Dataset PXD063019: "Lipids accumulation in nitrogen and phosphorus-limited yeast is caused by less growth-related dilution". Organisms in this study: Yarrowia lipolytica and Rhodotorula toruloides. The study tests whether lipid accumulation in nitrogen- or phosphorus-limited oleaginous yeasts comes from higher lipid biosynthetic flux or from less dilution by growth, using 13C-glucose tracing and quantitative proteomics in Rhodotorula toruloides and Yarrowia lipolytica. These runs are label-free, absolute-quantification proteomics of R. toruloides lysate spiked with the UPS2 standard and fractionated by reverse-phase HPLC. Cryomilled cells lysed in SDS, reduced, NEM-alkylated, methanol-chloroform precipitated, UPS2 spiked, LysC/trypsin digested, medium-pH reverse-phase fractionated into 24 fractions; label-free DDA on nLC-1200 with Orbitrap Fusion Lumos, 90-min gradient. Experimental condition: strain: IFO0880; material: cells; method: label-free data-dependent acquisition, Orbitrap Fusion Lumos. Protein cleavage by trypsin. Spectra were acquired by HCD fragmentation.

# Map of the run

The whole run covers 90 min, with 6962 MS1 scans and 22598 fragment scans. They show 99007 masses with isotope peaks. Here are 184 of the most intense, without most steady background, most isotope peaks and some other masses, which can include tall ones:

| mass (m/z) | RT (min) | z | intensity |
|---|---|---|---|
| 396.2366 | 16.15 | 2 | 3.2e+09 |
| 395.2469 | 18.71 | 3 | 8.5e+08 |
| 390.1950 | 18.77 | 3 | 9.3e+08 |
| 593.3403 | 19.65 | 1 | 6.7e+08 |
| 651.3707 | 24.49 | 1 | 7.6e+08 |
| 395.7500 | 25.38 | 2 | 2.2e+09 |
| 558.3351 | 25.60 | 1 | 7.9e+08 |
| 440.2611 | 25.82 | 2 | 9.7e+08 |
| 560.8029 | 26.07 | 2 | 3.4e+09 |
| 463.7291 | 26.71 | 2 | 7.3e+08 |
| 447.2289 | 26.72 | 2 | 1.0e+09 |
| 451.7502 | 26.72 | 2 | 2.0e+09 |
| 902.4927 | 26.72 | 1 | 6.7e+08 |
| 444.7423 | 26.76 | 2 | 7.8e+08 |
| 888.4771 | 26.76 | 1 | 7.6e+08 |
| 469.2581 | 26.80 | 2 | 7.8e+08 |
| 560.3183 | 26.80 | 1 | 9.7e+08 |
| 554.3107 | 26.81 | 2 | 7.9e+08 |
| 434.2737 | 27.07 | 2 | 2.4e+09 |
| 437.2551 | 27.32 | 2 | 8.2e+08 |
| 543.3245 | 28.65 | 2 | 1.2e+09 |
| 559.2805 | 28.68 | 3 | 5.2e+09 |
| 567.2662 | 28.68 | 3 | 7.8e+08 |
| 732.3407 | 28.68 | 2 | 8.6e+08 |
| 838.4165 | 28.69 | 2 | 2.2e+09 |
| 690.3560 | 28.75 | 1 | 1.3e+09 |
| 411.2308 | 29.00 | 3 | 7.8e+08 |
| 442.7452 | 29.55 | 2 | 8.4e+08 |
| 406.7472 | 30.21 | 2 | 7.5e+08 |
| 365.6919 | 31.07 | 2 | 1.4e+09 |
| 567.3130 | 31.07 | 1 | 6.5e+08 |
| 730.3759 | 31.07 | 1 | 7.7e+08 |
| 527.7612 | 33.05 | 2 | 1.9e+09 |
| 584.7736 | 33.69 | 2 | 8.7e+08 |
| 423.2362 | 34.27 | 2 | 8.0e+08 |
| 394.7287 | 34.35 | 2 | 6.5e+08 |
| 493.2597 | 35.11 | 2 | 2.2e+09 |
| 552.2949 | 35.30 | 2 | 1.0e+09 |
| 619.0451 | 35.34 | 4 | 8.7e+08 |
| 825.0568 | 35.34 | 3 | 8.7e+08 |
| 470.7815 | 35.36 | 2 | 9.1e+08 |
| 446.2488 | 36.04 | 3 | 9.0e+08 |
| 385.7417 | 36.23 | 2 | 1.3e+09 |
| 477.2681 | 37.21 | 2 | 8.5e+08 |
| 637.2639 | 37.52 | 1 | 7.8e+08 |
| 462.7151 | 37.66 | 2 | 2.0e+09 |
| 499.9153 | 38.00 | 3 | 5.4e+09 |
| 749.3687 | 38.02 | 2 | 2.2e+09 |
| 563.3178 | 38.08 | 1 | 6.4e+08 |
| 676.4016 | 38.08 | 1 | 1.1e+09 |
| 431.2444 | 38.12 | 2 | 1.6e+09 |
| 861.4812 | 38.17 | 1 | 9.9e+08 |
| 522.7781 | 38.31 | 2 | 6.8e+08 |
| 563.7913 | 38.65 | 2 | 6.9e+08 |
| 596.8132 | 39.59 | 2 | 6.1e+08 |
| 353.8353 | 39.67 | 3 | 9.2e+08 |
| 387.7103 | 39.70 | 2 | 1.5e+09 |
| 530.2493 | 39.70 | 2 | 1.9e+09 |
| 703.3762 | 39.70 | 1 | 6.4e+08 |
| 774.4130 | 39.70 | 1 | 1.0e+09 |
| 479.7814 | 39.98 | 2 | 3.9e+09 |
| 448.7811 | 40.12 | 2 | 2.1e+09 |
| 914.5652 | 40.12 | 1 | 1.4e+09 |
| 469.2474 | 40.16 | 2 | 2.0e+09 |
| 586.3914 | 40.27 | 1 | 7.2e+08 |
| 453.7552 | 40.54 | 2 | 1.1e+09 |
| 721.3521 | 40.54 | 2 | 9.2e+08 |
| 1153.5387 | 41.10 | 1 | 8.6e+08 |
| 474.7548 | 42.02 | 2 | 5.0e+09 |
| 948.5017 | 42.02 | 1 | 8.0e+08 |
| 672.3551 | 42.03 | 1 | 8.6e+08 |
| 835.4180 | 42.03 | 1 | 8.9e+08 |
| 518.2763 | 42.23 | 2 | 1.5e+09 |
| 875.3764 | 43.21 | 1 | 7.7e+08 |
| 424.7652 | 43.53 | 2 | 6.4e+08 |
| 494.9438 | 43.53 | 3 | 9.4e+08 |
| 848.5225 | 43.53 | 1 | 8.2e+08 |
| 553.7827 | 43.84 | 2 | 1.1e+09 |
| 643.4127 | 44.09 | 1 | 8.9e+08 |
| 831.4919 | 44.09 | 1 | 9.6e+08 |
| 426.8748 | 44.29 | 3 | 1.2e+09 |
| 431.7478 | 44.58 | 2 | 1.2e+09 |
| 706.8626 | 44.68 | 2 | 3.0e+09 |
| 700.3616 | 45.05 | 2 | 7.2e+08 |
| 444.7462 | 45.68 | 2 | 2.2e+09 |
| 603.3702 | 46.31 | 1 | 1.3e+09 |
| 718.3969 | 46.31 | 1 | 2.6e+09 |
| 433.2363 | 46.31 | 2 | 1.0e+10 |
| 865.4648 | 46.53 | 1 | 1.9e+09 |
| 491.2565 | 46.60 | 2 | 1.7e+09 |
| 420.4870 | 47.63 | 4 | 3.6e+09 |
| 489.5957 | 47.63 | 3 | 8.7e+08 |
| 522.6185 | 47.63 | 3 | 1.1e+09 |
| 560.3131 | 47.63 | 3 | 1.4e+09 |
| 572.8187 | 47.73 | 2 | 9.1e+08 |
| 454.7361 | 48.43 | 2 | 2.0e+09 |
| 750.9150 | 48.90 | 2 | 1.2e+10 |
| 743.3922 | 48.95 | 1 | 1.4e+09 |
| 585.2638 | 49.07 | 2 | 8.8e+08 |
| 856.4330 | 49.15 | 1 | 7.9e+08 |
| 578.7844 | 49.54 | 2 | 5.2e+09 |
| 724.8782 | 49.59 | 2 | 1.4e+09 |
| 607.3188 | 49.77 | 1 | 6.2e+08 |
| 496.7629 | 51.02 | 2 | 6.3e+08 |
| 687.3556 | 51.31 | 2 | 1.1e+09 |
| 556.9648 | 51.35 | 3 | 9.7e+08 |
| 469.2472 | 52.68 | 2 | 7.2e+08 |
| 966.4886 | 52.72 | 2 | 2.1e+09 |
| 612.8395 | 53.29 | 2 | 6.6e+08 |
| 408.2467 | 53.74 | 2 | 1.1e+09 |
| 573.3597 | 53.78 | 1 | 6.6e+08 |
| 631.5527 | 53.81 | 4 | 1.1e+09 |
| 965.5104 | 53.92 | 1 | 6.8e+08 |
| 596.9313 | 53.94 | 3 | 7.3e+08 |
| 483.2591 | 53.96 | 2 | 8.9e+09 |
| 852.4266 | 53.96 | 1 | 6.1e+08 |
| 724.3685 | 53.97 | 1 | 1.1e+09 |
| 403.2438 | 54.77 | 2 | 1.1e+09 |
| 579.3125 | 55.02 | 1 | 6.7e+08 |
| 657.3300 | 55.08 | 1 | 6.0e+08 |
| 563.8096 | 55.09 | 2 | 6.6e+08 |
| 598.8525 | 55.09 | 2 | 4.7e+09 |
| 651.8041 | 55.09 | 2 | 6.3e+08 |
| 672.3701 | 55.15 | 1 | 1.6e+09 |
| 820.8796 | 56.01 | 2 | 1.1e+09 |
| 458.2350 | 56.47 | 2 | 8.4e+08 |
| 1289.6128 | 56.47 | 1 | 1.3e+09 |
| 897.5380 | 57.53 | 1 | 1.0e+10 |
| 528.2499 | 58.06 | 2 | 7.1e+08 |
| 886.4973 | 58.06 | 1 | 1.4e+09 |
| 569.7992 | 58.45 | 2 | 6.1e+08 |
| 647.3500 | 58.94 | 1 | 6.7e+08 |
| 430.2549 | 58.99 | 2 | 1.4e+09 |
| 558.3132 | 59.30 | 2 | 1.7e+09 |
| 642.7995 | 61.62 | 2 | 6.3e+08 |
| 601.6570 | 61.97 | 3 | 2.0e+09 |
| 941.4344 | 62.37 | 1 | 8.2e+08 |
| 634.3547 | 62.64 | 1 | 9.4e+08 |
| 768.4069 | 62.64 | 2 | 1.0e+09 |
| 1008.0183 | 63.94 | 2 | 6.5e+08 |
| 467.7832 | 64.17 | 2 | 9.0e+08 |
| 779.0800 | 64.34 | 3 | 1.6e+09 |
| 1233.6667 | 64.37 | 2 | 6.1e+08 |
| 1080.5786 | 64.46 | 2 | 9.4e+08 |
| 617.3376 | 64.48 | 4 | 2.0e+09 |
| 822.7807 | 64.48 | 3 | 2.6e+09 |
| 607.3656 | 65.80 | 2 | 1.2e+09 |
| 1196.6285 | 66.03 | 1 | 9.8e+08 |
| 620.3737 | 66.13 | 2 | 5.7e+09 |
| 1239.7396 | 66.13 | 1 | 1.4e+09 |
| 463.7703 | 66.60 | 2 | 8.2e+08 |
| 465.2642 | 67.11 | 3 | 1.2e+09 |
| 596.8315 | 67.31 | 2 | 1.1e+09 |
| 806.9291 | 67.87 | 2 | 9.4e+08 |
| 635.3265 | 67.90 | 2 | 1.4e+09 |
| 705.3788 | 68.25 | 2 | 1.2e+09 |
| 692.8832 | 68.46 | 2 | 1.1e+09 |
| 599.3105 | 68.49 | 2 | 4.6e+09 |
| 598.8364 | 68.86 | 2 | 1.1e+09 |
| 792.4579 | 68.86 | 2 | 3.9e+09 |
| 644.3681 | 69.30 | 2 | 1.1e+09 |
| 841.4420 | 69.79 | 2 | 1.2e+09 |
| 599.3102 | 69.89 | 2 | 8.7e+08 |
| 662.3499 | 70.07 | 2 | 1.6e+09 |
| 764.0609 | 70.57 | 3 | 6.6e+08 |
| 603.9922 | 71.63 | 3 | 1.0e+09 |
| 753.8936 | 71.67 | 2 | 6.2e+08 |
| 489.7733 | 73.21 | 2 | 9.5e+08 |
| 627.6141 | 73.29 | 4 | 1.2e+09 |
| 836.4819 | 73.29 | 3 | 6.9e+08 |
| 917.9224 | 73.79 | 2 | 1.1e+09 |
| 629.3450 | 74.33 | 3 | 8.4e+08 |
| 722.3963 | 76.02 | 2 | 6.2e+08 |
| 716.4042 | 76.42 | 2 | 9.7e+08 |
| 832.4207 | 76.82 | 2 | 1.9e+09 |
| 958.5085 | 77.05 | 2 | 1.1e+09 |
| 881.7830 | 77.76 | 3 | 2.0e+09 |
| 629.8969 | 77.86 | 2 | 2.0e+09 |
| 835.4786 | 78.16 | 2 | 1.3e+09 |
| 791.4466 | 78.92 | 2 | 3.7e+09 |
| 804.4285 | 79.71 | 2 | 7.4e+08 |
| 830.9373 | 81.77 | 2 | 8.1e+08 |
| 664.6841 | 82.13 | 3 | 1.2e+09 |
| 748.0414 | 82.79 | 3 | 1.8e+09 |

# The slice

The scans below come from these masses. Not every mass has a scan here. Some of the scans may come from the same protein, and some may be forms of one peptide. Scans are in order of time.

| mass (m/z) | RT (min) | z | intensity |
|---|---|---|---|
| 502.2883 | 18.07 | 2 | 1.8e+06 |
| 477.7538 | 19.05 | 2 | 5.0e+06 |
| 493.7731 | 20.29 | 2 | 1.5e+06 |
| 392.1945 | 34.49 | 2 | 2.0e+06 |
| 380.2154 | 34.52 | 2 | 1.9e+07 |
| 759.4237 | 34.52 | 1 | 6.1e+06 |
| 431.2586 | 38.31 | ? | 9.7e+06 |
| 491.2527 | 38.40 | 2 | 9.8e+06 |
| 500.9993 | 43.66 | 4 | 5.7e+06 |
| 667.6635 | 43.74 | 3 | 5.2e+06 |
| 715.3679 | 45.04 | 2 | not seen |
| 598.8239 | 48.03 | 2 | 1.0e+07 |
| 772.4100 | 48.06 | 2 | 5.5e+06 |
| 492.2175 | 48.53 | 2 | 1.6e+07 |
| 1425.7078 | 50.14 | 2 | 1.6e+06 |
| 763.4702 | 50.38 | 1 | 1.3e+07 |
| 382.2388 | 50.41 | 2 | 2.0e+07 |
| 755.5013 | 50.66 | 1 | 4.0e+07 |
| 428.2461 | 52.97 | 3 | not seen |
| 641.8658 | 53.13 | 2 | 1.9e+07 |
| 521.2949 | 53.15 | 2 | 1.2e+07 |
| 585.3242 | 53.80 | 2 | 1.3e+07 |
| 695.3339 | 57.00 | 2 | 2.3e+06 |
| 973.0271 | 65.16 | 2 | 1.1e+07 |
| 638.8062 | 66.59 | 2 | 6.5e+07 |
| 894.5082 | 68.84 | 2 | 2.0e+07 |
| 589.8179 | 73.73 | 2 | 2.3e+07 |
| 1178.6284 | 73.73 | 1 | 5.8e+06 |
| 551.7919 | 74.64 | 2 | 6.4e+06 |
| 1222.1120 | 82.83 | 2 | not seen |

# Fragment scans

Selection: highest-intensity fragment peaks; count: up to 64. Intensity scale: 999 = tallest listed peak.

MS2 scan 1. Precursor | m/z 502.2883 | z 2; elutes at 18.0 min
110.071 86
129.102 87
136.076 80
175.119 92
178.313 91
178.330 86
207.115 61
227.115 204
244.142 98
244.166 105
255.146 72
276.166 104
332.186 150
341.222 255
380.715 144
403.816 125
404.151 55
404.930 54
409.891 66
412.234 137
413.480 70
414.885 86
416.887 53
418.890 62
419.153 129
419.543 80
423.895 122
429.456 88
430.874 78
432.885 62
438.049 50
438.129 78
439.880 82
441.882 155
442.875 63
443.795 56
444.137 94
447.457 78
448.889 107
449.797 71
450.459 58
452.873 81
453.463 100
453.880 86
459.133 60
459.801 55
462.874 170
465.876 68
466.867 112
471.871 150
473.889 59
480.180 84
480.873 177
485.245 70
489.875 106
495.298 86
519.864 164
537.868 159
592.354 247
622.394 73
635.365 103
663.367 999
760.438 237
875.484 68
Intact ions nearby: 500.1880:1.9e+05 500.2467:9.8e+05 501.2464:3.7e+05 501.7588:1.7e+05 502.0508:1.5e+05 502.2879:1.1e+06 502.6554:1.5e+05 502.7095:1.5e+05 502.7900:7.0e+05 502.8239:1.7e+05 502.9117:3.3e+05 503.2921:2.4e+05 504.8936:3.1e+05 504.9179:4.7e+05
Putative peptide: SRPAPPGPPK (40%)
Fragment ions: 129.102 (y1-H2O), 227.115 (b2-NH3), 244.142 (b2), 244.166 (y2), 255.146 (b5(2+)), 332.186 (b7(2+)), 341.222 (y3), 380.715 (b8(2+)), 412.234 (b4), 495.298 (y5), 592.354 (y6), 635.365 (a7), 663.367 (b7), 760.438 (y8)

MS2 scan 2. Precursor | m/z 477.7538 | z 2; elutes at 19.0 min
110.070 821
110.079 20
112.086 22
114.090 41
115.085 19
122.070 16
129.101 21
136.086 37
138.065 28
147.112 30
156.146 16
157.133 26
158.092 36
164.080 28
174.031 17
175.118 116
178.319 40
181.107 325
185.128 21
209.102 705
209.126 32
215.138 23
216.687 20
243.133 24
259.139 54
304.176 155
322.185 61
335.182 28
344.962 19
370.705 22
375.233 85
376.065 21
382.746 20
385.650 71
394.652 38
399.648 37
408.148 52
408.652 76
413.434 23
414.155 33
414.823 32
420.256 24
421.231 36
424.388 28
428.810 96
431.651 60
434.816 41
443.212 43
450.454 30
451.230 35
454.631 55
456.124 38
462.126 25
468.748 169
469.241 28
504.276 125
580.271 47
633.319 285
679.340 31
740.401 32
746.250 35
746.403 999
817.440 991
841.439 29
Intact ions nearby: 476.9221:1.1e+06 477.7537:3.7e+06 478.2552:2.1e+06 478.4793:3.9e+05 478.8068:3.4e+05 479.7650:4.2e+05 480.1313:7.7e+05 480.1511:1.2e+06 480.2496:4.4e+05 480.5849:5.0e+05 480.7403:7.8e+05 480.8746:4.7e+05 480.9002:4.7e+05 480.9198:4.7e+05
Putative peptide: HAIEEVTR (99%)
Fragment ions: 110.070 (imm(H)), 112.086 (imm(R-NH3)), 157.133 (int AI-CO), 158.092 (y1-NH3), 175.118 (y1), 181.107 (a2), 185.128 (int AI), 209.102 (b2), 215.138 (int IE-CO), 243.133 (int IE), 259.139 (y2-NH3), 304.176 (b3-H2O), 322.185 (b3), 375.233 (y3), 443.212 (int AIEE), 451.230 (b4), 468.748 (precursor-H2O(2+)), 469.241 (precursor-NH3(2+)), 504.276 (y4), 580.271 (b5), 633.319 (y5), 679.340 (b6), 746.403 (y6), 817.440 (y7)

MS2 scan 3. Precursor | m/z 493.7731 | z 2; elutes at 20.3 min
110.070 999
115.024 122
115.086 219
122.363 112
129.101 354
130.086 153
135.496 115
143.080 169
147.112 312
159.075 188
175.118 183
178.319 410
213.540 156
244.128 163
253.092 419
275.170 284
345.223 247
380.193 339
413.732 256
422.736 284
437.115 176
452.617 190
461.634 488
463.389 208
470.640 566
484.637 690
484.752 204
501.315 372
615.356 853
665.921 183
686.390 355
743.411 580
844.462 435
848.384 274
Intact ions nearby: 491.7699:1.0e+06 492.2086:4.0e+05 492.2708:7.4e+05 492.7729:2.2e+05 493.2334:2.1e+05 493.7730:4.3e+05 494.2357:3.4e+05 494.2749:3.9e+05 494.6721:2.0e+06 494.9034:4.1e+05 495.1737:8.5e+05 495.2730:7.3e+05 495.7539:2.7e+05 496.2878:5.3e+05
Putative peptide: AATGANGVAVR (95%)
Fragment ions: 115.086 (a2), 143.080 (b2), 175.118 (y1), 244.128 (b3), 345.223 (y3), 413.732 (y9-H2O(2+)), 422.736 (y9(2+)), 501.315 (y5), 615.356 (y6), 686.390 (y7), 743.411 (y8), 844.462 (y9)

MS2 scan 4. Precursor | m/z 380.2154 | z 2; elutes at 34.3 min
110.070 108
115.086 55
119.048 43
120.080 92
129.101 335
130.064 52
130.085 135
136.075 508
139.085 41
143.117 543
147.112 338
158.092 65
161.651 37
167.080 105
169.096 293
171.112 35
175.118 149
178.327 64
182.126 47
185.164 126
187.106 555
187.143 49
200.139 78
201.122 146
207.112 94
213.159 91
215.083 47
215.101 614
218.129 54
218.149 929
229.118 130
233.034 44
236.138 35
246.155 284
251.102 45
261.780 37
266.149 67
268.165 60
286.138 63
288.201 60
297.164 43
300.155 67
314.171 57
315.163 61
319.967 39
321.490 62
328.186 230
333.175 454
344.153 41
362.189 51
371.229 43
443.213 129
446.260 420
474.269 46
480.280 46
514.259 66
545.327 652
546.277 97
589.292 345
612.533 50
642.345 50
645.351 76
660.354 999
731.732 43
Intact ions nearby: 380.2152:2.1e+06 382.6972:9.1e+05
Putative peptide: VDVLDAK (99%)
Fragment ions: 129.101 (y1-H2O), 130.085 (y1-NH3), 147.112 (y1), 185.164 (int VL-CO), 187.106 (a2), 200.139 (y2-H2O), 201.122 (y2-NH3), 213.159 (int VL), 215.101 (b2), 218.149 (y2), 229.118 (int LD), 300.155 (int LDA), 314.171 (b3), 315.163 (y3-H2O), 328.186 (int DVL), 333.175 (y3), 443.213 (int DVLD), 446.260 (y4), 545.327 (y5), 642.345 (y6-H2O), 660.354 (y6)

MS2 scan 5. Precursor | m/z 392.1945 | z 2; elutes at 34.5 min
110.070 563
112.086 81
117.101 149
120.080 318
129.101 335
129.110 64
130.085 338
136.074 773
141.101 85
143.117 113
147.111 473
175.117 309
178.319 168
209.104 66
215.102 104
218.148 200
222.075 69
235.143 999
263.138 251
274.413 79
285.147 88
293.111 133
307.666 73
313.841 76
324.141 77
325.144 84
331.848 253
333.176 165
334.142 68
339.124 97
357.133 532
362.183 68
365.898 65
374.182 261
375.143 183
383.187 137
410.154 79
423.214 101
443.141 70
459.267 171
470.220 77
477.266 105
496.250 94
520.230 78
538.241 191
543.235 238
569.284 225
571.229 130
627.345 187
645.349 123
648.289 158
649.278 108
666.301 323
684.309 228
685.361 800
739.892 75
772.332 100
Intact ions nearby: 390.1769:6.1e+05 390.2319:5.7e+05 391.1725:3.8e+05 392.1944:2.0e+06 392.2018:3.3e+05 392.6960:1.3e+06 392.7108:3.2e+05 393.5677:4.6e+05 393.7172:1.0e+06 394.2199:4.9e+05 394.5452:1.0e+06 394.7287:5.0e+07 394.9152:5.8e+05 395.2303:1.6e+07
Compared with scan 4, the neutral mass is about 23.96 Da heavier. The peaks in common include scan 4's b2, y1 and y2. Moved by the same mass: scan 4's y3 to 357.133, y4 to 470.220, y5 to 569.284, y6 to 684.309.
Putative peptide: VDVLDAK plus an aluminium ion in place of three protons (+23.958 Da), site not determined (90%)
Fragment ions: 129.101 (y1-H2O), 130.085 (y1-NH3), 147.111 (y1), 215.102 (b2), 218.148 (y2), 285.147 (y5(2+)), 334.142 (y6-NH3(2+)), 339.124 (y3-H2O), 357.133 (y3), 383.187 (precursor-H2O(2+)), 470.220 (y4), 569.284 (y5), 666.301 (y6-H2O), 684.309 (y6)

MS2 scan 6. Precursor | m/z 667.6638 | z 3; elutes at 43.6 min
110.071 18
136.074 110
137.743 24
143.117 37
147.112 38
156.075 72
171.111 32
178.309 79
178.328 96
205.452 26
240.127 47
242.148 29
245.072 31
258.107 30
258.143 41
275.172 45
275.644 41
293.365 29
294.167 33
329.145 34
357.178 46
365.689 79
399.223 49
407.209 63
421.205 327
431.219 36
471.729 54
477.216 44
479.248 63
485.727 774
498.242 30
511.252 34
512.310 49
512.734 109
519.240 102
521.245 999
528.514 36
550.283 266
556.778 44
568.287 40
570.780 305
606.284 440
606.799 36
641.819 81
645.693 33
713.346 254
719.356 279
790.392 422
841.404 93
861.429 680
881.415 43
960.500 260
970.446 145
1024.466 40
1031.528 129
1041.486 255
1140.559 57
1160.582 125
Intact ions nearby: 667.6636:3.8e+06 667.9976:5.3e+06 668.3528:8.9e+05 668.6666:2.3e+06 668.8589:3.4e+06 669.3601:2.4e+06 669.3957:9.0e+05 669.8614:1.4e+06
Putative peptide: RHNAAYQEAVAALSDEQK (99%)
Fragment ions: 110.071 (imm(H)), 136.074 (imm(Y)), 143.117 (int AV-CO), 147.112 (y1), 171.111 (int AV), 240.127 (b4(2+)), 242.148 (int AVA), 258.107 (int QE), 258.143 (y2-NH3), 275.172 (y2), 275.644 (b5(2+)), 294.167 (b2), 329.145 (int QEA), 357.178 (b6(2+)), 421.205 (b7(2+)), 431.219 (y8(2+)), 477.216 (b8-NH3(2+)), 479.248 (b4), 485.727 (b8(2+)), 512.734 (b9-NH3(2+)), 519.240 (y4), 521.245 (b9(2+)), 550.283 (b5), 570.780 (b10(2+)), 641.819 (b12(2+)), 713.346 (b6), 719.356 (y6), 790.392 (y7), 841.404 (b7), 861.429 (y8), 960.500 (y9), 970.446 (b8), 1024.466 (b9-NH3), 1031.528 (y10), 1041.486 (b9), 1140.559 (b10), 1160.582 (y11)

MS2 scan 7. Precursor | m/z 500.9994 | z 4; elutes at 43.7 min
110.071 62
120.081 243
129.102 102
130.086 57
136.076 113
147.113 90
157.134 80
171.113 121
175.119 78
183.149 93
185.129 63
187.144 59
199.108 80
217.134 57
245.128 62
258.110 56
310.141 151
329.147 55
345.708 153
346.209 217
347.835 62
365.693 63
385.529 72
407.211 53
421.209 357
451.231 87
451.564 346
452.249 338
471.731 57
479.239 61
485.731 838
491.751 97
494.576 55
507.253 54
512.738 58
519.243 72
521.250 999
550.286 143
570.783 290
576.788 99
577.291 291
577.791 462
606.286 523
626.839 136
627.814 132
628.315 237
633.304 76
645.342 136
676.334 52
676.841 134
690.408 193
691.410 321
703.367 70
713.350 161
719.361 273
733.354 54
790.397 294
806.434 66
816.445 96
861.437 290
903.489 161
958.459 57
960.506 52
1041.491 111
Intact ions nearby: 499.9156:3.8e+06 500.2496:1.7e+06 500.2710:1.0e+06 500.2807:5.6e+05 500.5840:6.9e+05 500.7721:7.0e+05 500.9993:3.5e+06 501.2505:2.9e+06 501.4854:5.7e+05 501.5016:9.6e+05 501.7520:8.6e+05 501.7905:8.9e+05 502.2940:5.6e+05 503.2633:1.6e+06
The same neutral mass as scan 6, at another charge and at about the same time. The peaks in common include scan 6's b9(2+), b10(2+), y1, y4, y6, y7, y8 and y9.
Putative peptide: RHNAAYQEAVAALSDEQK (99%)
Fragment ions: 110.071 (imm(H)), 129.102 (y1-H2O), 130.086 (y1-NH3), 136.076 (imm(Y)), 147.113 (y1), 157.134 (int AL-CO), 171.113 (int AV), 185.129 (int AL), 258.110 (int QE), 329.147 (int QEA), 347.835 (b9(3+)), 421.209 (b7(2+)), 485.731 (b8(2+)), 512.738 (b9-NH3(2+)), 519.243 (y4), 521.250 (b9(2+)), 550.286 (b5), 570.783 (b10(2+)), 633.304 (b12-NH3(2+)), 713.350 (b6), 719.361 (y6), 790.397 (y7), 861.437 (y8), 960.506 (y9), 1041.491 (b9)

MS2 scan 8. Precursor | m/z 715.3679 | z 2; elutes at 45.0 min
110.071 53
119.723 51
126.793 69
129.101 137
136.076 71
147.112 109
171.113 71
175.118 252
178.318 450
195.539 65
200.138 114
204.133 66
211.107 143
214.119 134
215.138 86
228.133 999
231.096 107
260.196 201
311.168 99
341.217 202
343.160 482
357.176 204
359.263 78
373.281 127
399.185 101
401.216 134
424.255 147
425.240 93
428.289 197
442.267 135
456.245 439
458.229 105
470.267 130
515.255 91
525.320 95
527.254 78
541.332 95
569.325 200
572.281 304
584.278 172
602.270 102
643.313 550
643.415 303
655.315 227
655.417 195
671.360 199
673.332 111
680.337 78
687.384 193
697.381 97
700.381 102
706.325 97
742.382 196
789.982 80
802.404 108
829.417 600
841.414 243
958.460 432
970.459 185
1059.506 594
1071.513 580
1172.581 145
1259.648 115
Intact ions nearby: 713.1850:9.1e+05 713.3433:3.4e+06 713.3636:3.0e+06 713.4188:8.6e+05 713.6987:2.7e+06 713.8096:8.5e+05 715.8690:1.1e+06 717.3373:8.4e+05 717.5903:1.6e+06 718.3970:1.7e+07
Putative peptide: no confident match

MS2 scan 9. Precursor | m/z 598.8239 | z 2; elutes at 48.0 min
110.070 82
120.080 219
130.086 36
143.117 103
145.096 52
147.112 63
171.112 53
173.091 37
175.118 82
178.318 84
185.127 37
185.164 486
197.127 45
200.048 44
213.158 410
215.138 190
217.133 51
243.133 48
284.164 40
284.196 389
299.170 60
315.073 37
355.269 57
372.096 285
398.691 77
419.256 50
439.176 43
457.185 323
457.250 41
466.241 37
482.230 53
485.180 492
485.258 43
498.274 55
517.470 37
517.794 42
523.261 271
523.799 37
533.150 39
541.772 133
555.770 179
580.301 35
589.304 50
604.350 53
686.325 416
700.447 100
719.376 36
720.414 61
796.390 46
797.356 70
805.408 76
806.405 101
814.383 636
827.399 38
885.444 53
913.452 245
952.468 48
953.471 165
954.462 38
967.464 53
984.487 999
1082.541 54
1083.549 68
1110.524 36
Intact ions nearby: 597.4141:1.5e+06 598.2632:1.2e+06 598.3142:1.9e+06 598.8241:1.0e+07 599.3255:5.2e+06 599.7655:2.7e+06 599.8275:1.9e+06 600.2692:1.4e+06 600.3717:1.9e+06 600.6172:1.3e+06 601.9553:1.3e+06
Putative peptide: IVAVQYGGSFR (99%)
Fragment ions: 120.080 (imm(F)), 143.117 (int VA-CO), 171.112 (int VA), 175.118 (y1), 185.164 (a2), 213.158 (b2), 284.196 (b3), 299.170 (int AVQ), 398.691 (y7-H2O(2+)), 466.241 (y4), 523.261 (y5), 686.325 (y6), 797.356 (y7-NH3), 814.383 (y7), 913.452 (y8), 967.464 (y9-NH3), 984.487 (y9), 1083.549 (y10)

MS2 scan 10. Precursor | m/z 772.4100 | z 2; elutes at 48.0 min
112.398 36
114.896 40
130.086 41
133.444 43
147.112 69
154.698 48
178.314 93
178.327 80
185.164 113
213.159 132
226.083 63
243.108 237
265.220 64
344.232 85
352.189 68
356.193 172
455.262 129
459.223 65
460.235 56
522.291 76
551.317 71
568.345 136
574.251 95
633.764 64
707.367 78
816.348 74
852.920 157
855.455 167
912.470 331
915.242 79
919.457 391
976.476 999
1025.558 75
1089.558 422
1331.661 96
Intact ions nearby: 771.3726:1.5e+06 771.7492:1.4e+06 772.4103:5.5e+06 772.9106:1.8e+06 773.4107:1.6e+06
Putative peptide: VLNQLGPDTM[Oxidation]AQLK (90%)
Fragment ions: 130.086 (y1-NH3), 147.112 (y1), 185.164 (a2), 213.159 (b2), 243.108 (int NQ), 356.193 (int LNQ), 455.262 (b4), 460.235 (y8(2+)), 551.317 (b5-NH3), 568.345 (b5), 707.367 (y6), 855.455 (y8-CH4SO), 919.457 (y8), 976.476 (y9), 1025.558 (y10-CH4SO), 1089.558 (y10), 1331.661 (y12)

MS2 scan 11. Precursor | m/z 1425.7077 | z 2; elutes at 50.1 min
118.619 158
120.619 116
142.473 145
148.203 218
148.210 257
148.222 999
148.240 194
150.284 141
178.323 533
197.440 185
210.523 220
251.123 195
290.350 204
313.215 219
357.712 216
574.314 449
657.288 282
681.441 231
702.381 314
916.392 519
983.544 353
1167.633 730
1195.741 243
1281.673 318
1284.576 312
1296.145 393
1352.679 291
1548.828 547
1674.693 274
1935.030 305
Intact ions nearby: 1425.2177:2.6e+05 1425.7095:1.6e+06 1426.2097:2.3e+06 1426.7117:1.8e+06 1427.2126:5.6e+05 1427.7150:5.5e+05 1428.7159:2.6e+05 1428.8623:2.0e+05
Putative peptide: SATPASQASDPTSTPVANPSPALGAPATASK (90%)
Fragment ions: 574.314 (y6), 702.381 (y8), 916.392 (b10), 983.544 (y11), 1167.633 (y13), 1281.673 (y14), 1284.576 (b14-H2O), 1296.145 (y28(2+)), 1548.828 (y17), 1935.030 (y21)

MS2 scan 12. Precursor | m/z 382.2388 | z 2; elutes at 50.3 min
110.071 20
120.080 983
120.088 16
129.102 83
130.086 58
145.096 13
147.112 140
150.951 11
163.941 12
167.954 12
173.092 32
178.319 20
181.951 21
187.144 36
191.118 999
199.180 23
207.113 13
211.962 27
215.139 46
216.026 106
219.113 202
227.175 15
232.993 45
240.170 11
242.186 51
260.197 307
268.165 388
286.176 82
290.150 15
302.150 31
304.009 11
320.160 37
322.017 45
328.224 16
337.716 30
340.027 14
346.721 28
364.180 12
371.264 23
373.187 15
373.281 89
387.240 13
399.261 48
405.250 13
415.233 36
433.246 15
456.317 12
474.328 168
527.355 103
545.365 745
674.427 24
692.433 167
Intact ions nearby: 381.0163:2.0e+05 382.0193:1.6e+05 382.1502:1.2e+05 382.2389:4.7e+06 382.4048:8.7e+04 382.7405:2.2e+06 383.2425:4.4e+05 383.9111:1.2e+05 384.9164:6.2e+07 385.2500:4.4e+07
Putative peptide: AFATILK (99%)
Fragment ions: 120.080 (imm(F)), 129.102 (y1-H2O), 130.086 (y1-NH3), 145.096 (int AT-CO), 147.112 (y1), 173.092 (int AT), 187.144 (int TI-CO), 191.118 (a2), 199.180 (int IL-CO), 215.139 (int TI), 219.113 (b2), 227.175 (int IL), 242.186 (y2-H2O), 260.197 (y2), 268.165 (int ATI-H2O), 286.176 (int ATI), 290.150 (b3), 302.150 (int FAT-H2O), 320.160 (int FAT), 328.224 (int TIL), 337.716 (y6-H2O(2+)), 346.721 (y6(2+)), 373.187 (b4-H2O), 373.281 (y3), 399.261 (int ATIL), 433.246 (int FATI), 456.317 (y4-H2O), 474.328 (y4), 527.355 (y5-H2O), 545.365 (y5), 674.427 (y6-H2O), 692.433 (y6)

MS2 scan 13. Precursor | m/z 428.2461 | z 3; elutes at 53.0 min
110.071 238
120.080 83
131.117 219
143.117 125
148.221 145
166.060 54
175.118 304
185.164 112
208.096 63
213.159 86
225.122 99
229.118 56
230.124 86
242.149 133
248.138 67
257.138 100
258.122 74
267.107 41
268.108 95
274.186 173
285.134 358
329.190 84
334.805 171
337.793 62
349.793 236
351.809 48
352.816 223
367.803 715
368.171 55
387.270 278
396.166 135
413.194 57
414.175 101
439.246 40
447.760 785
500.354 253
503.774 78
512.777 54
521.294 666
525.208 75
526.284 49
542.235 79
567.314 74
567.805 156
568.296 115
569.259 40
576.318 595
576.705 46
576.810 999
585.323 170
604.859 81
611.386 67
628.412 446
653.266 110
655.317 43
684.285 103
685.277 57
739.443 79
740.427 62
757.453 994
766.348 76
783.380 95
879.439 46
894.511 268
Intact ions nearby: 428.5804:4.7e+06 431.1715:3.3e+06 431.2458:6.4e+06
Putative peptide: LQFHEQLLVR (99%)
Fragment ions: 110.071 (imm(H)), 120.080 (imm(F)), 175.118 (y1), 185.164 (int LV-CO), 213.159 (int LV), 225.122 (b2-NH3), 242.149 (b2), 257.138 (int FH-CO), 267.107 (int HE), 274.186 (y2), 285.134 (int FH), 387.270 (y3), 396.166 (int FHE-H2O), 413.194 (int QFH), 414.175 (int FHE), 439.246 (y7-NH3(2+)), 447.760 (y7(2+)), 500.354 (y4), 512.777 (y8-NH3(2+)), 521.294 (y8(2+)), 542.235 (int QFHE), 576.318 (y9-H2O(2+)), 576.810 (y9-NH3(2+)), 585.323 (y9(2+)), 611.386 (y5-NH3), 628.412 (y5), 655.317 (b5), 739.443 (y6-H2O), 740.427 (y6-NH3), 757.453 (y6), 766.348 (b6-NH3), 783.380 (b6), 879.439 (b7-NH3), 894.511 (y7)

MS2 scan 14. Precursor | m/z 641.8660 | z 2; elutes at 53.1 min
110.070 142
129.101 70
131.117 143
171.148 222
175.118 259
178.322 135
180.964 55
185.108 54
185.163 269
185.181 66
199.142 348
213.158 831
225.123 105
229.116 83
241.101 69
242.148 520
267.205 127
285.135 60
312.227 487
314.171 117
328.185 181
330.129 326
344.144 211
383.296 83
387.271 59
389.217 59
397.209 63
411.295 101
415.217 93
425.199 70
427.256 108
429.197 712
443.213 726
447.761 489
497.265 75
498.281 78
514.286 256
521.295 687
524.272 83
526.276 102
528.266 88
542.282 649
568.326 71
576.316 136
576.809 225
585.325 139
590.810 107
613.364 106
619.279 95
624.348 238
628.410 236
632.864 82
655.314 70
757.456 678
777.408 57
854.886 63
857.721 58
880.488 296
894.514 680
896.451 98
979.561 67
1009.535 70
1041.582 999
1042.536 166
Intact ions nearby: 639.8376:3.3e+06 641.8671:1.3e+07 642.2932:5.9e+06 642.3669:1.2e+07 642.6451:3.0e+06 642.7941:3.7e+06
The same neutral mass as scan 13, at another charge and at about the same time. The peaks in common include that scan's y1, y3, y5, y6, y7, y7(2+), y8(2+) and y9(2+).
Putative peptide: LQFHEQLLVR (99%)
Fragment ions: 110.070 (imm(H)), 175.118 (y1), 185.163 (int LV-CO), 213.158 (int LV), 225.123 (b2-NH3), 242.148 (b2), 285.135 (int FH), 387.271 (y3), 389.217 (b3), 447.761 (y7(2+)), 498.281 (a4), 521.295 (y8(2+)), 526.276 (b4), 576.316 (y9-H2O(2+)), 576.809 (y9-NH3(2+)), 585.325 (y9(2+)), 628.410 (y5), 632.864 (precursor-H2O(2+)), 655.314 (b5), 757.456 (y6), 894.514 (y7), 896.451 (b7), 1009.535 (b8), 1041.582 (y8)

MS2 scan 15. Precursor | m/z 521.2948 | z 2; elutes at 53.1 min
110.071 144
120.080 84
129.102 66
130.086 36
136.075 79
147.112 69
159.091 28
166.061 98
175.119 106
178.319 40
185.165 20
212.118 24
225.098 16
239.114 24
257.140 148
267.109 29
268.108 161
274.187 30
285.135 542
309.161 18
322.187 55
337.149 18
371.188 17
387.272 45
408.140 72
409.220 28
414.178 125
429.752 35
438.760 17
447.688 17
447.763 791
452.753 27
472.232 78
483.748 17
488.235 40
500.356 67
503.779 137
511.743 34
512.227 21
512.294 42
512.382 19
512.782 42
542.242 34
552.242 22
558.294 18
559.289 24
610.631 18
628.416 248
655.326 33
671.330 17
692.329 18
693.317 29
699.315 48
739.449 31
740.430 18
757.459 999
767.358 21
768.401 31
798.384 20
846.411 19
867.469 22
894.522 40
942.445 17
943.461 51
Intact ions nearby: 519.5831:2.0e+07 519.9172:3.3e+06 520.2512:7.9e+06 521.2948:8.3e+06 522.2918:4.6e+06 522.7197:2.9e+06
Against scan 13, this peptide measures about 241.14 Da lighter. Shared peaks include scan 13's y1, y2, y3, y4, y5, y6, y7 and y7(2+). Shifted by that mass: that scan's b5 to 414.178 (b3 here), b6 to 542.242 (b4 here).
Putative peptide: FHEQLLVR (99%)
Fragment ions: 110.071 (imm(H)), 120.080 (imm(F)), 175.119 (y1), 239.114 (int HE-CO), 257.140 (a2), 267.109 (int HE), 274.187 (y2), 285.135 (b2), 387.272 (y3), 414.178 (b3), 438.760 (y7-H2O(2+)), 447.763 (y7(2+)), 500.356 (y4), 512.294 (precursor-H2O(2+)), 512.782 (precursor-NH3(2+)), 542.242 (b4), 628.416 (y5), 655.326 (b5), 739.449 (y6-H2O), 740.430 (y6-NH3), 757.459 (y6), 768.401 (b6), 867.469 (b7), 894.522 (y7)

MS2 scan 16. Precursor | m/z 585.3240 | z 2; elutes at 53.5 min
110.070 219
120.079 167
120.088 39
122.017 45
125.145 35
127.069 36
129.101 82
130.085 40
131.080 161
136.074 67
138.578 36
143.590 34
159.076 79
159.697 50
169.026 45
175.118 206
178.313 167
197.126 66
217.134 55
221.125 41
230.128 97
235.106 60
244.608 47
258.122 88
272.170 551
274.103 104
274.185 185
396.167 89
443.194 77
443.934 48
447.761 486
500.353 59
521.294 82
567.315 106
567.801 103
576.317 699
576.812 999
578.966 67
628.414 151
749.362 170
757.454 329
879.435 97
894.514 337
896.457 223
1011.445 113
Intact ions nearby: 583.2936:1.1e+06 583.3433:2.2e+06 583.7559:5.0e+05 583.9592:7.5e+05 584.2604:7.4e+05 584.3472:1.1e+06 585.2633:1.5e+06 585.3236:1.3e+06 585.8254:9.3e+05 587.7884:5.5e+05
Against scan 13, this peptide measures about 113.08 Da lighter. Shared peaks include scan 13's y1, y2, y4, y5, y6, y7, y7(2+) and y8(2+).
Putative peptide: QFHEQLLVR (99%)
Fragment ions: 110.070 (imm(H)), 120.079 (imm(F)), 175.118 (y1), 258.122 (b2-H2O), 274.185 (y2), 396.167 (b3-NH3), 447.761 (y7(2+)), 500.353 (y4), 521.294 (y8(2+)), 576.317 (precursor-H2O(2+)), 576.812 (precursor-NH3(2+)), 628.414 (y5), 757.454 (y6), 879.435 (b7-NH3), 894.514 (y7), 896.457 (b7)

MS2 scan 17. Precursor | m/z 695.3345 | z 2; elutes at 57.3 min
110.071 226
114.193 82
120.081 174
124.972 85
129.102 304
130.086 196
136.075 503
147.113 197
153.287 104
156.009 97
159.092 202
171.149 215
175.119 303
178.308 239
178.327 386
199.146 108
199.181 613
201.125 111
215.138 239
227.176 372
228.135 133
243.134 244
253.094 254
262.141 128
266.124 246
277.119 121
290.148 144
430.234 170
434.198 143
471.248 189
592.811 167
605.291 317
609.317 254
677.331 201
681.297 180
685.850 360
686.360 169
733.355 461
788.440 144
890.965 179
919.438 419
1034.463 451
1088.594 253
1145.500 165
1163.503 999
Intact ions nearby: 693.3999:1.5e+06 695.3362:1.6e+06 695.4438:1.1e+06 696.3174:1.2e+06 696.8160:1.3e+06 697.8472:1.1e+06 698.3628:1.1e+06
Putative peptide: LLEDWQTDVDR (99%)
Fragment ions: 159.092 (imm(W)), 175.119 (y1), 199.181 (a2), 215.138 (int LE-CO), 227.176 (b2), 243.134 (int LE), 290.148 (y2), 471.248 (b4), 605.291 (y5), 733.355 (y6), 919.438 (y7), 1034.463 (y8), 1145.500 (y9-H2O), 1163.503 (y9)

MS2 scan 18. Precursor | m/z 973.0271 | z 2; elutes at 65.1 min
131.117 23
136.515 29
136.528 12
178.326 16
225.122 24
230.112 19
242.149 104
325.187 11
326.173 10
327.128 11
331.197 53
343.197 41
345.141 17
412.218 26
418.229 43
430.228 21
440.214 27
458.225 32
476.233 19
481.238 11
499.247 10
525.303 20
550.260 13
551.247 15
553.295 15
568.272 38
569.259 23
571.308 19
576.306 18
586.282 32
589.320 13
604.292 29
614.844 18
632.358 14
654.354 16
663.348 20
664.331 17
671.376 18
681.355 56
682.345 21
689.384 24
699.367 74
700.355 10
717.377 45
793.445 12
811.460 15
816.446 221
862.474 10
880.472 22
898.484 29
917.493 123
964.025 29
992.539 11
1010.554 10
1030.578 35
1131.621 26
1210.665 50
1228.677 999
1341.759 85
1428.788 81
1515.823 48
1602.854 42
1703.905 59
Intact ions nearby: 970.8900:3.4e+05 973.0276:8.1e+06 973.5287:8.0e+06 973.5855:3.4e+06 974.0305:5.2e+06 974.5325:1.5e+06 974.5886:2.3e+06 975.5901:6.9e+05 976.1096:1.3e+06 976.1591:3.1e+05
Putative peptide: LQTSSSLPTLTPSTLSPSK (99%)
Fragment ions: 225.122 (b2-NH3), 230.112 (int QT), 242.149 (b2), 325.187 (b3-H2O), 326.173 (b3-NH3), 331.197 (y3), 343.197 (b3), 412.218 (b4-H2O), 418.229 (y4), 430.228 (b4), 499.247 (b5-H2O), 586.282 (b6-H2O), 604.292 (b6), 614.844 (y12(2+)), 632.358 (y6), 671.376 (y13(2+)), 689.384 (a7), 699.367 (b7-H2O), 700.355 (b7-NH3), 717.377 (b7), 816.446 (y8), 917.493 (y9), 964.025 (precursor-H2O(2+)), 1010.554 (b10-H2O), 1030.578 (y10), 1131.621 (y11), 1210.665 (y12-H2O), 1228.677 (y12), 1341.759 (y13), 1428.788 (y14), 1515.823 (y15), 1602.854 (y16), 1703.905 (y17)

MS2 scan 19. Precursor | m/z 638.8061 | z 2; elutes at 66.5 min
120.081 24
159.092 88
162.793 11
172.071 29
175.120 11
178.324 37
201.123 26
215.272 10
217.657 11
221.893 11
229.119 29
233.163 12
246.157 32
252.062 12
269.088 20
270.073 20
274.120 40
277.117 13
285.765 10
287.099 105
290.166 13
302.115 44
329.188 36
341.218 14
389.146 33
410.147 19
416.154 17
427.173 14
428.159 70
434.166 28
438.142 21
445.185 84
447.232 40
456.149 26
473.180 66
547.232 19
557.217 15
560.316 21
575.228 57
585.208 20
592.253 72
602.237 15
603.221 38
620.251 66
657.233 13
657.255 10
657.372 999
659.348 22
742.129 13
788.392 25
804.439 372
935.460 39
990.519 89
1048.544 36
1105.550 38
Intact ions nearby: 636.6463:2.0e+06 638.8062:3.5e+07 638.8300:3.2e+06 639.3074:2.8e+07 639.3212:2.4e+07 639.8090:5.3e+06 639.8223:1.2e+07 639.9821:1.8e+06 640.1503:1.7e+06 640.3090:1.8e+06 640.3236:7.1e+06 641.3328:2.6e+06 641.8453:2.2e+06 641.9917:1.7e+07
Putative peptide: GNDWFPLSNAR (99%)
Fragment ions: 120.081 (imm(F)), 159.092 (imm(W)), 172.071 (b2), 175.120 (y1), 201.123 (int LS), 246.157 (y2), 269.088 (b3-H2O), 270.073 (b3-NH3), 274.120 (int DW-CO), 287.099 (b3), 302.115 (int DW), 329.188 (y6(2+)), 445.185 (a4), 447.232 (y4), 456.149 (b4-NH3), 473.180 (b4), 560.316 (y5), 592.253 (a5), 602.237 (b5-H2O), 603.221 (b5-NH3), 620.251 (b5), 657.372 (y6), 804.439 (y7), 990.519 (y8), 1105.550 (y9)

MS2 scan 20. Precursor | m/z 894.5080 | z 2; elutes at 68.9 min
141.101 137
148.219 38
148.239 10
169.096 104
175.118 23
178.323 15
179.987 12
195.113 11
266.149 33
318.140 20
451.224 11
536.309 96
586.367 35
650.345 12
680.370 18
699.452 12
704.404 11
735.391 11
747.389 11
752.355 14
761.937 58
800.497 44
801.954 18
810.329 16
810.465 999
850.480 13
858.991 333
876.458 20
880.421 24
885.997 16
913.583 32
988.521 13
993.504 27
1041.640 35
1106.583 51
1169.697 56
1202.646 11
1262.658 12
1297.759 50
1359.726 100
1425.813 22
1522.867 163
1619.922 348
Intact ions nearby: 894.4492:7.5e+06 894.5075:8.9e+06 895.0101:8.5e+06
Putative peptide: APPPQQQQITLGQILR (99%)
Fragment ions: 141.101 (a2), 169.096 (b2), 175.118 (y1), 195.113 (int PP), 266.149 (b3), 586.367 (y5), 699.452 (y6), 704.404 (y12-H2O(2+)), 761.937 (y13(2+)), 800.497 (y7), 801.954 (y14-NH3(2+)), 810.465 (y14(2+)), 850.480 (y15-NH3(2+)), 858.991 (y15(2+)), 885.997 (precursor-NH3(2+)), 913.583 (y8), 988.521 (b9), 1041.640 (y9), 1169.697 (y10), 1202.646 (b11), 1297.759 (y11), 1425.813 (y12), 1522.867 (y13), 1619.922 (y14)

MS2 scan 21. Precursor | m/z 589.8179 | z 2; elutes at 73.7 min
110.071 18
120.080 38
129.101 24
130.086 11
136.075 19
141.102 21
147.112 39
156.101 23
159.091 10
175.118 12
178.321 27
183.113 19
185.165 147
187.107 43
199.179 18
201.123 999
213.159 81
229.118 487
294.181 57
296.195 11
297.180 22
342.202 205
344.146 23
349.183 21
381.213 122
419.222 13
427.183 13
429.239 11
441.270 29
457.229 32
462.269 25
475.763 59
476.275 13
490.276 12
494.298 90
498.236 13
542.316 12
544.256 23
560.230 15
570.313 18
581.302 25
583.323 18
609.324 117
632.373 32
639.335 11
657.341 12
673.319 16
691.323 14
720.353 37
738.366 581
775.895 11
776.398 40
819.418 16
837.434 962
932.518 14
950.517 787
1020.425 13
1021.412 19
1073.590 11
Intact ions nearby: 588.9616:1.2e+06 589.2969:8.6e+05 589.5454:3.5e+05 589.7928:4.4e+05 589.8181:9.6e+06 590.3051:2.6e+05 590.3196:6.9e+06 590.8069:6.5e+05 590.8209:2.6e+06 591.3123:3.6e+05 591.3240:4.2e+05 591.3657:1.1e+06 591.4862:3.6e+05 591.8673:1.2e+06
Putative peptide: DIIVEDISFK (99%)
Fragment ions: 120.080 (imm(F)), 129.101 (y1-H2O), 130.086 (y1-NH3), 147.112 (y1), 185.165 (int IV-CO), 201.123 (a2), 213.159 (int IV), 229.118 (b2), 294.181 (y2), 342.202 (b3), 344.146 (int VED), 381.213 (y3), 419.222 (y7(2+)), 441.270 (b4), 457.229 (int IVED), 475.763 (y8(2+)), 494.298 (y4), 542.316 (a5), 570.313 (b5), 581.302 (precursor-NH3(2+)), 609.324 (y5), 720.353 (y6-H2O), 738.366 (y6), 819.418 (y7-H2O), 837.434 (y7), 950.517 (y8)

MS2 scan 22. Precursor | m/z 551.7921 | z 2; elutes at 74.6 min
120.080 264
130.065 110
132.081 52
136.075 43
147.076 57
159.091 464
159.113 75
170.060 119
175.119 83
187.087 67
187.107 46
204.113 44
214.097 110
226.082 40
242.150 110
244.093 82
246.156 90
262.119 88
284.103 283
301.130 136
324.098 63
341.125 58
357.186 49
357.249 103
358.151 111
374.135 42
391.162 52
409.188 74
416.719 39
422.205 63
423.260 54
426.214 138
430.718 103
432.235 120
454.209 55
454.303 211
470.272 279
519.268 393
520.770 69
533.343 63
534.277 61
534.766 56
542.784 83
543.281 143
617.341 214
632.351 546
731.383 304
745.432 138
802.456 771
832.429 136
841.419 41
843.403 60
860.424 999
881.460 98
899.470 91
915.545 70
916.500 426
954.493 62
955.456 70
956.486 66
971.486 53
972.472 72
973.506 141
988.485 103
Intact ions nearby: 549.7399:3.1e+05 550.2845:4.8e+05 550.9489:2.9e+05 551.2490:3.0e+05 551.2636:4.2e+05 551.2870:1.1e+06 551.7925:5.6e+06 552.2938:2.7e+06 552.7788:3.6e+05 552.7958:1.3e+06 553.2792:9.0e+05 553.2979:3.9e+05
Putative peptide: WNGLLSWAR (99%)
Fragment ions: 159.091 (imm(W)), 175.119 (y1), 246.156 (y2), 284.103 (b2-NH3), 301.130 (b2), 341.125 (b3-NH3), 358.151 (b3), 432.235 (y3), 454.209 (b4-NH3), 519.268 (y4), 542.784 (precursor-H2O(2+)), 543.281 (precursor-NH3(2+)), 632.351 (y5), 745.432 (y6), 802.456 (y7), 899.470 (y8-NH3), 916.500 (y8)

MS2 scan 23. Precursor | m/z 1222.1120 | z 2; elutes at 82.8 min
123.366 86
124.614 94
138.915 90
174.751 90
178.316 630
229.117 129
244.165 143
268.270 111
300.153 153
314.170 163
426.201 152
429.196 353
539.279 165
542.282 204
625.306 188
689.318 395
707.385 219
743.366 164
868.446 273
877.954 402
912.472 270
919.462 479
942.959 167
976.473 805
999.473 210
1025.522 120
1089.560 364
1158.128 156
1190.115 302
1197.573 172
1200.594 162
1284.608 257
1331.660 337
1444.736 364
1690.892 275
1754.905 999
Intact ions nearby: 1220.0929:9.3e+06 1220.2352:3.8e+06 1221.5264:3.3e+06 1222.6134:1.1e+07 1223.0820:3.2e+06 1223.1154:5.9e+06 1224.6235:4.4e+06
Compared with scan 10, this peptide measures about 899.40 Da heavier. The peaks in common include scan 10's y8, y9, y10 and y12.
Putative peptide: DLAELM[Oxidation]PNVLNQLGPDTM[Oxidation]AQLK (99%)
Fragment ions: 229.117 (b2), 300.153 (b3), 314.170 (int LAE), 429.196 (b4), 542.282 (b5), 689.318 (b6), 707.385 (y6), 877.954 (y16(2+)), 912.472 (y9-CH4SO), 919.462 (y8), 942.959 (y17-NH3(2+)), 976.473 (y9), 999.473 (b9), 1089.560 (y10), 1190.115 (precursor-CH4SO(2+)), 1200.594 (y11-NH3), 1331.660 (y12), 1444.736 (y13), 1754.905 (y16)

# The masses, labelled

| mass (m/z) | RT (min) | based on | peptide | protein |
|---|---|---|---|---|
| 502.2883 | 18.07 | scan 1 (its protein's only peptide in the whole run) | SRPAPPGPPK (only a guess) | Proteophosphoglycan ppg4 (A0A2T0A579), if the peptide is right (rests on one peptide) |
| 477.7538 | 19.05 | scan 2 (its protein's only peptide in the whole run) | HAIEEVTR | Lipase 2 (A0A511K9X0) (rests on one peptide) |
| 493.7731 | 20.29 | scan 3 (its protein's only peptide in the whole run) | AATGANGVAVR | RNA helicase (A0A0K3CM74) (rests on one peptide) |
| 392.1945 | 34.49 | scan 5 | VDVLDAK with an aluminium ion in place of three protons (+23.958 Da) (unlocalised) | BY PROTMAP: gi|647397055|emb|CDR39823.1| RHTO0S04e10198g1_1 [Rhodosporidium toruloides] (A0A0K3C7T5) |
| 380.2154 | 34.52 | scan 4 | VDVLDAK | BY PROTMAP: gi|647397055|emb|CDR39823.1| RHTO0S04e10198g1_1 [Rhodosporidium toruloides] (A0A0K3C7T5) |
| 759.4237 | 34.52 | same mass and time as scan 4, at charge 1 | VDVLDAK | BY PROTMAP: gi|647397055|emb|CDR39823.1| RHTO0S04e10198g1_1 [Rhodosporidium toruloides] (A0A0K3C7T5) |
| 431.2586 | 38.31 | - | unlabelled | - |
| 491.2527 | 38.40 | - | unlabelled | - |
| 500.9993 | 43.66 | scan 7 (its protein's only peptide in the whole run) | RHNAAYQEAVAALSDEQK | Structural maintenance of chromosomes protein 5 (A0A0K3CDW1) (rests on one peptide) |
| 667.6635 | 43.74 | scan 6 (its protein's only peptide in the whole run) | RHNAAYQEAVAALSDEQK | Structural maintenance of chromosomes protein 5 (A0A0K3CDW1) (rests on one peptide) |
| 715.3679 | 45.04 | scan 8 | unlabelled | - |
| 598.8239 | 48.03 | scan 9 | IVAVQYGGSFR | Glutamate carboxypeptidase II (A0A2S9ZXE8) |
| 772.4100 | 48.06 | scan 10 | VLNQLGPDTM[Oxidation]AQLK | Nascent polypeptide-associated complex subunit beta (A0A061AKA2) |
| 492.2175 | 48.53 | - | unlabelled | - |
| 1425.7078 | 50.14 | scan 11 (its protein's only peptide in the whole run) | SATPASQASDPTSTPVANPSPALGAPATASK | Phosphodiesterase (A0A0K3CSJ4) (rests on one peptide) |
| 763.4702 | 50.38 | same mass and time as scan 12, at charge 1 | AFATILK | Glutamate carboxypeptidase II (A0A2S9ZXE8) |
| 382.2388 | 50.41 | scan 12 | AFATILK | Glutamate carboxypeptidase II (A0A2S9ZXE8) |
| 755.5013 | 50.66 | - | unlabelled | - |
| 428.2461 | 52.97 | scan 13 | LQFHEQLLVR | FGENESH: predicted gene_1.177 protein (A0A0K3CB07) |
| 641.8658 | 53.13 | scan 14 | LQFHEQLLVR | FGENESH: predicted gene_1.177 protein (A0A0K3CB07) |
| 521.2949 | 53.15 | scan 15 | FHEQLLVR | FGENESH: predicted gene_1.177 protein (A0A0K3CB07) |
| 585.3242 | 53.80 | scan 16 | QFHEQLLVR | FGENESH: predicted gene_1.177 protein (A0A0K3CB07) |
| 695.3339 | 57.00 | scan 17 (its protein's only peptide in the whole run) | LLEDWQTDVDR | BY PROTMAP: gi|472588275|gb|EMS25747.1| kinetochore protein Nuf2 [Rhodosporidium toruloides NP11] gi|647396061|emb|CDR38083.1| RHTO0S03e03180g1_1 [Rhodosporidium toruloides] (A0A0K3CHM5) (rests on one peptide) |
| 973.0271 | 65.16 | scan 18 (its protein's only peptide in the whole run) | LQTSSSLPTLTPSTLSPSK | DNA replication checkpoint mediator MRC1 domain-containing protein (A0A0K3CGE9) (rests on one peptide) |
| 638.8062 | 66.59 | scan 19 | GNDWFPLSNAR | BY PROTMAP: gi|647397055|emb|CDR39823.1| RHTO0S04e10198g1_1 [Rhodosporidium toruloides] (A0A0K3C7T5) |
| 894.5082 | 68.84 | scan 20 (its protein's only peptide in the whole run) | APPPQQQQITLGQILR | RHTO0S06e02630g1_1 (A0A061AVF2) (rests on one peptide) |
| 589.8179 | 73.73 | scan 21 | DIIVEDISFK | BY PROTMAP: gi|647397055|emb|CDR39823.1| RHTO0S04e10198g1_1 [Rhodosporidium toruloides] (A0A0K3C7T5) |
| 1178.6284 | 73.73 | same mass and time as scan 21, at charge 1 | DIIVEDISFK | BY PROTMAP: gi|647397055|emb|CDR39823.1| RHTO0S04e10198g1_1 [Rhodosporidium toruloides] (A0A0K3C7T5) |
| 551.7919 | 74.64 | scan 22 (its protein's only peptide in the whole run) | WNGLLSWAR | Uncharacterized protein (A0A2T0A2Z3) (rests on one peptide) |
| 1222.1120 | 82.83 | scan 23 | DLAELM[Oxidation]PNVLNQLGPDTM[Oxidation]AQLK | Nascent polypeptide-associated complex subunit beta (A0A061AKA2) |

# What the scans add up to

- Scans 4, 5, 19 and 21: 3 peptides of BY PROTMAP: gi|647397055|emb|CDR39823.1| RHTO0S04e10198g1_1 [Rhodosporidium toruloides] (FGENESH: predicted gene_1.416, A0A0K3C7T5). These scans cover residues 377-386, 711-721 and 1115-1121 of its 1553 residues.
- Scans 9 and 12: 2 peptides of Glutamate carboxypeptidase II (AAT19DRAFT_11171, A0A2S9ZXE8). These scans cover residues 320-330 and 868-874 of its 882 residues.
- Scans 10 and 23: 2 peptides of Nascent polypeptide-associated complex subunit beta (RHTO0S_01e06458g, A0A061AKA2). These scans cover residues 101-122 of its 172 residues.
- Scans 13, 14, 15 and 16: 3 peptides of FGENESH: predicted gene_1.177 protein (FGENESH: predicted gene_1.177, A0A0K3CB07). These scans cover residues 42-51 of its 200 residues.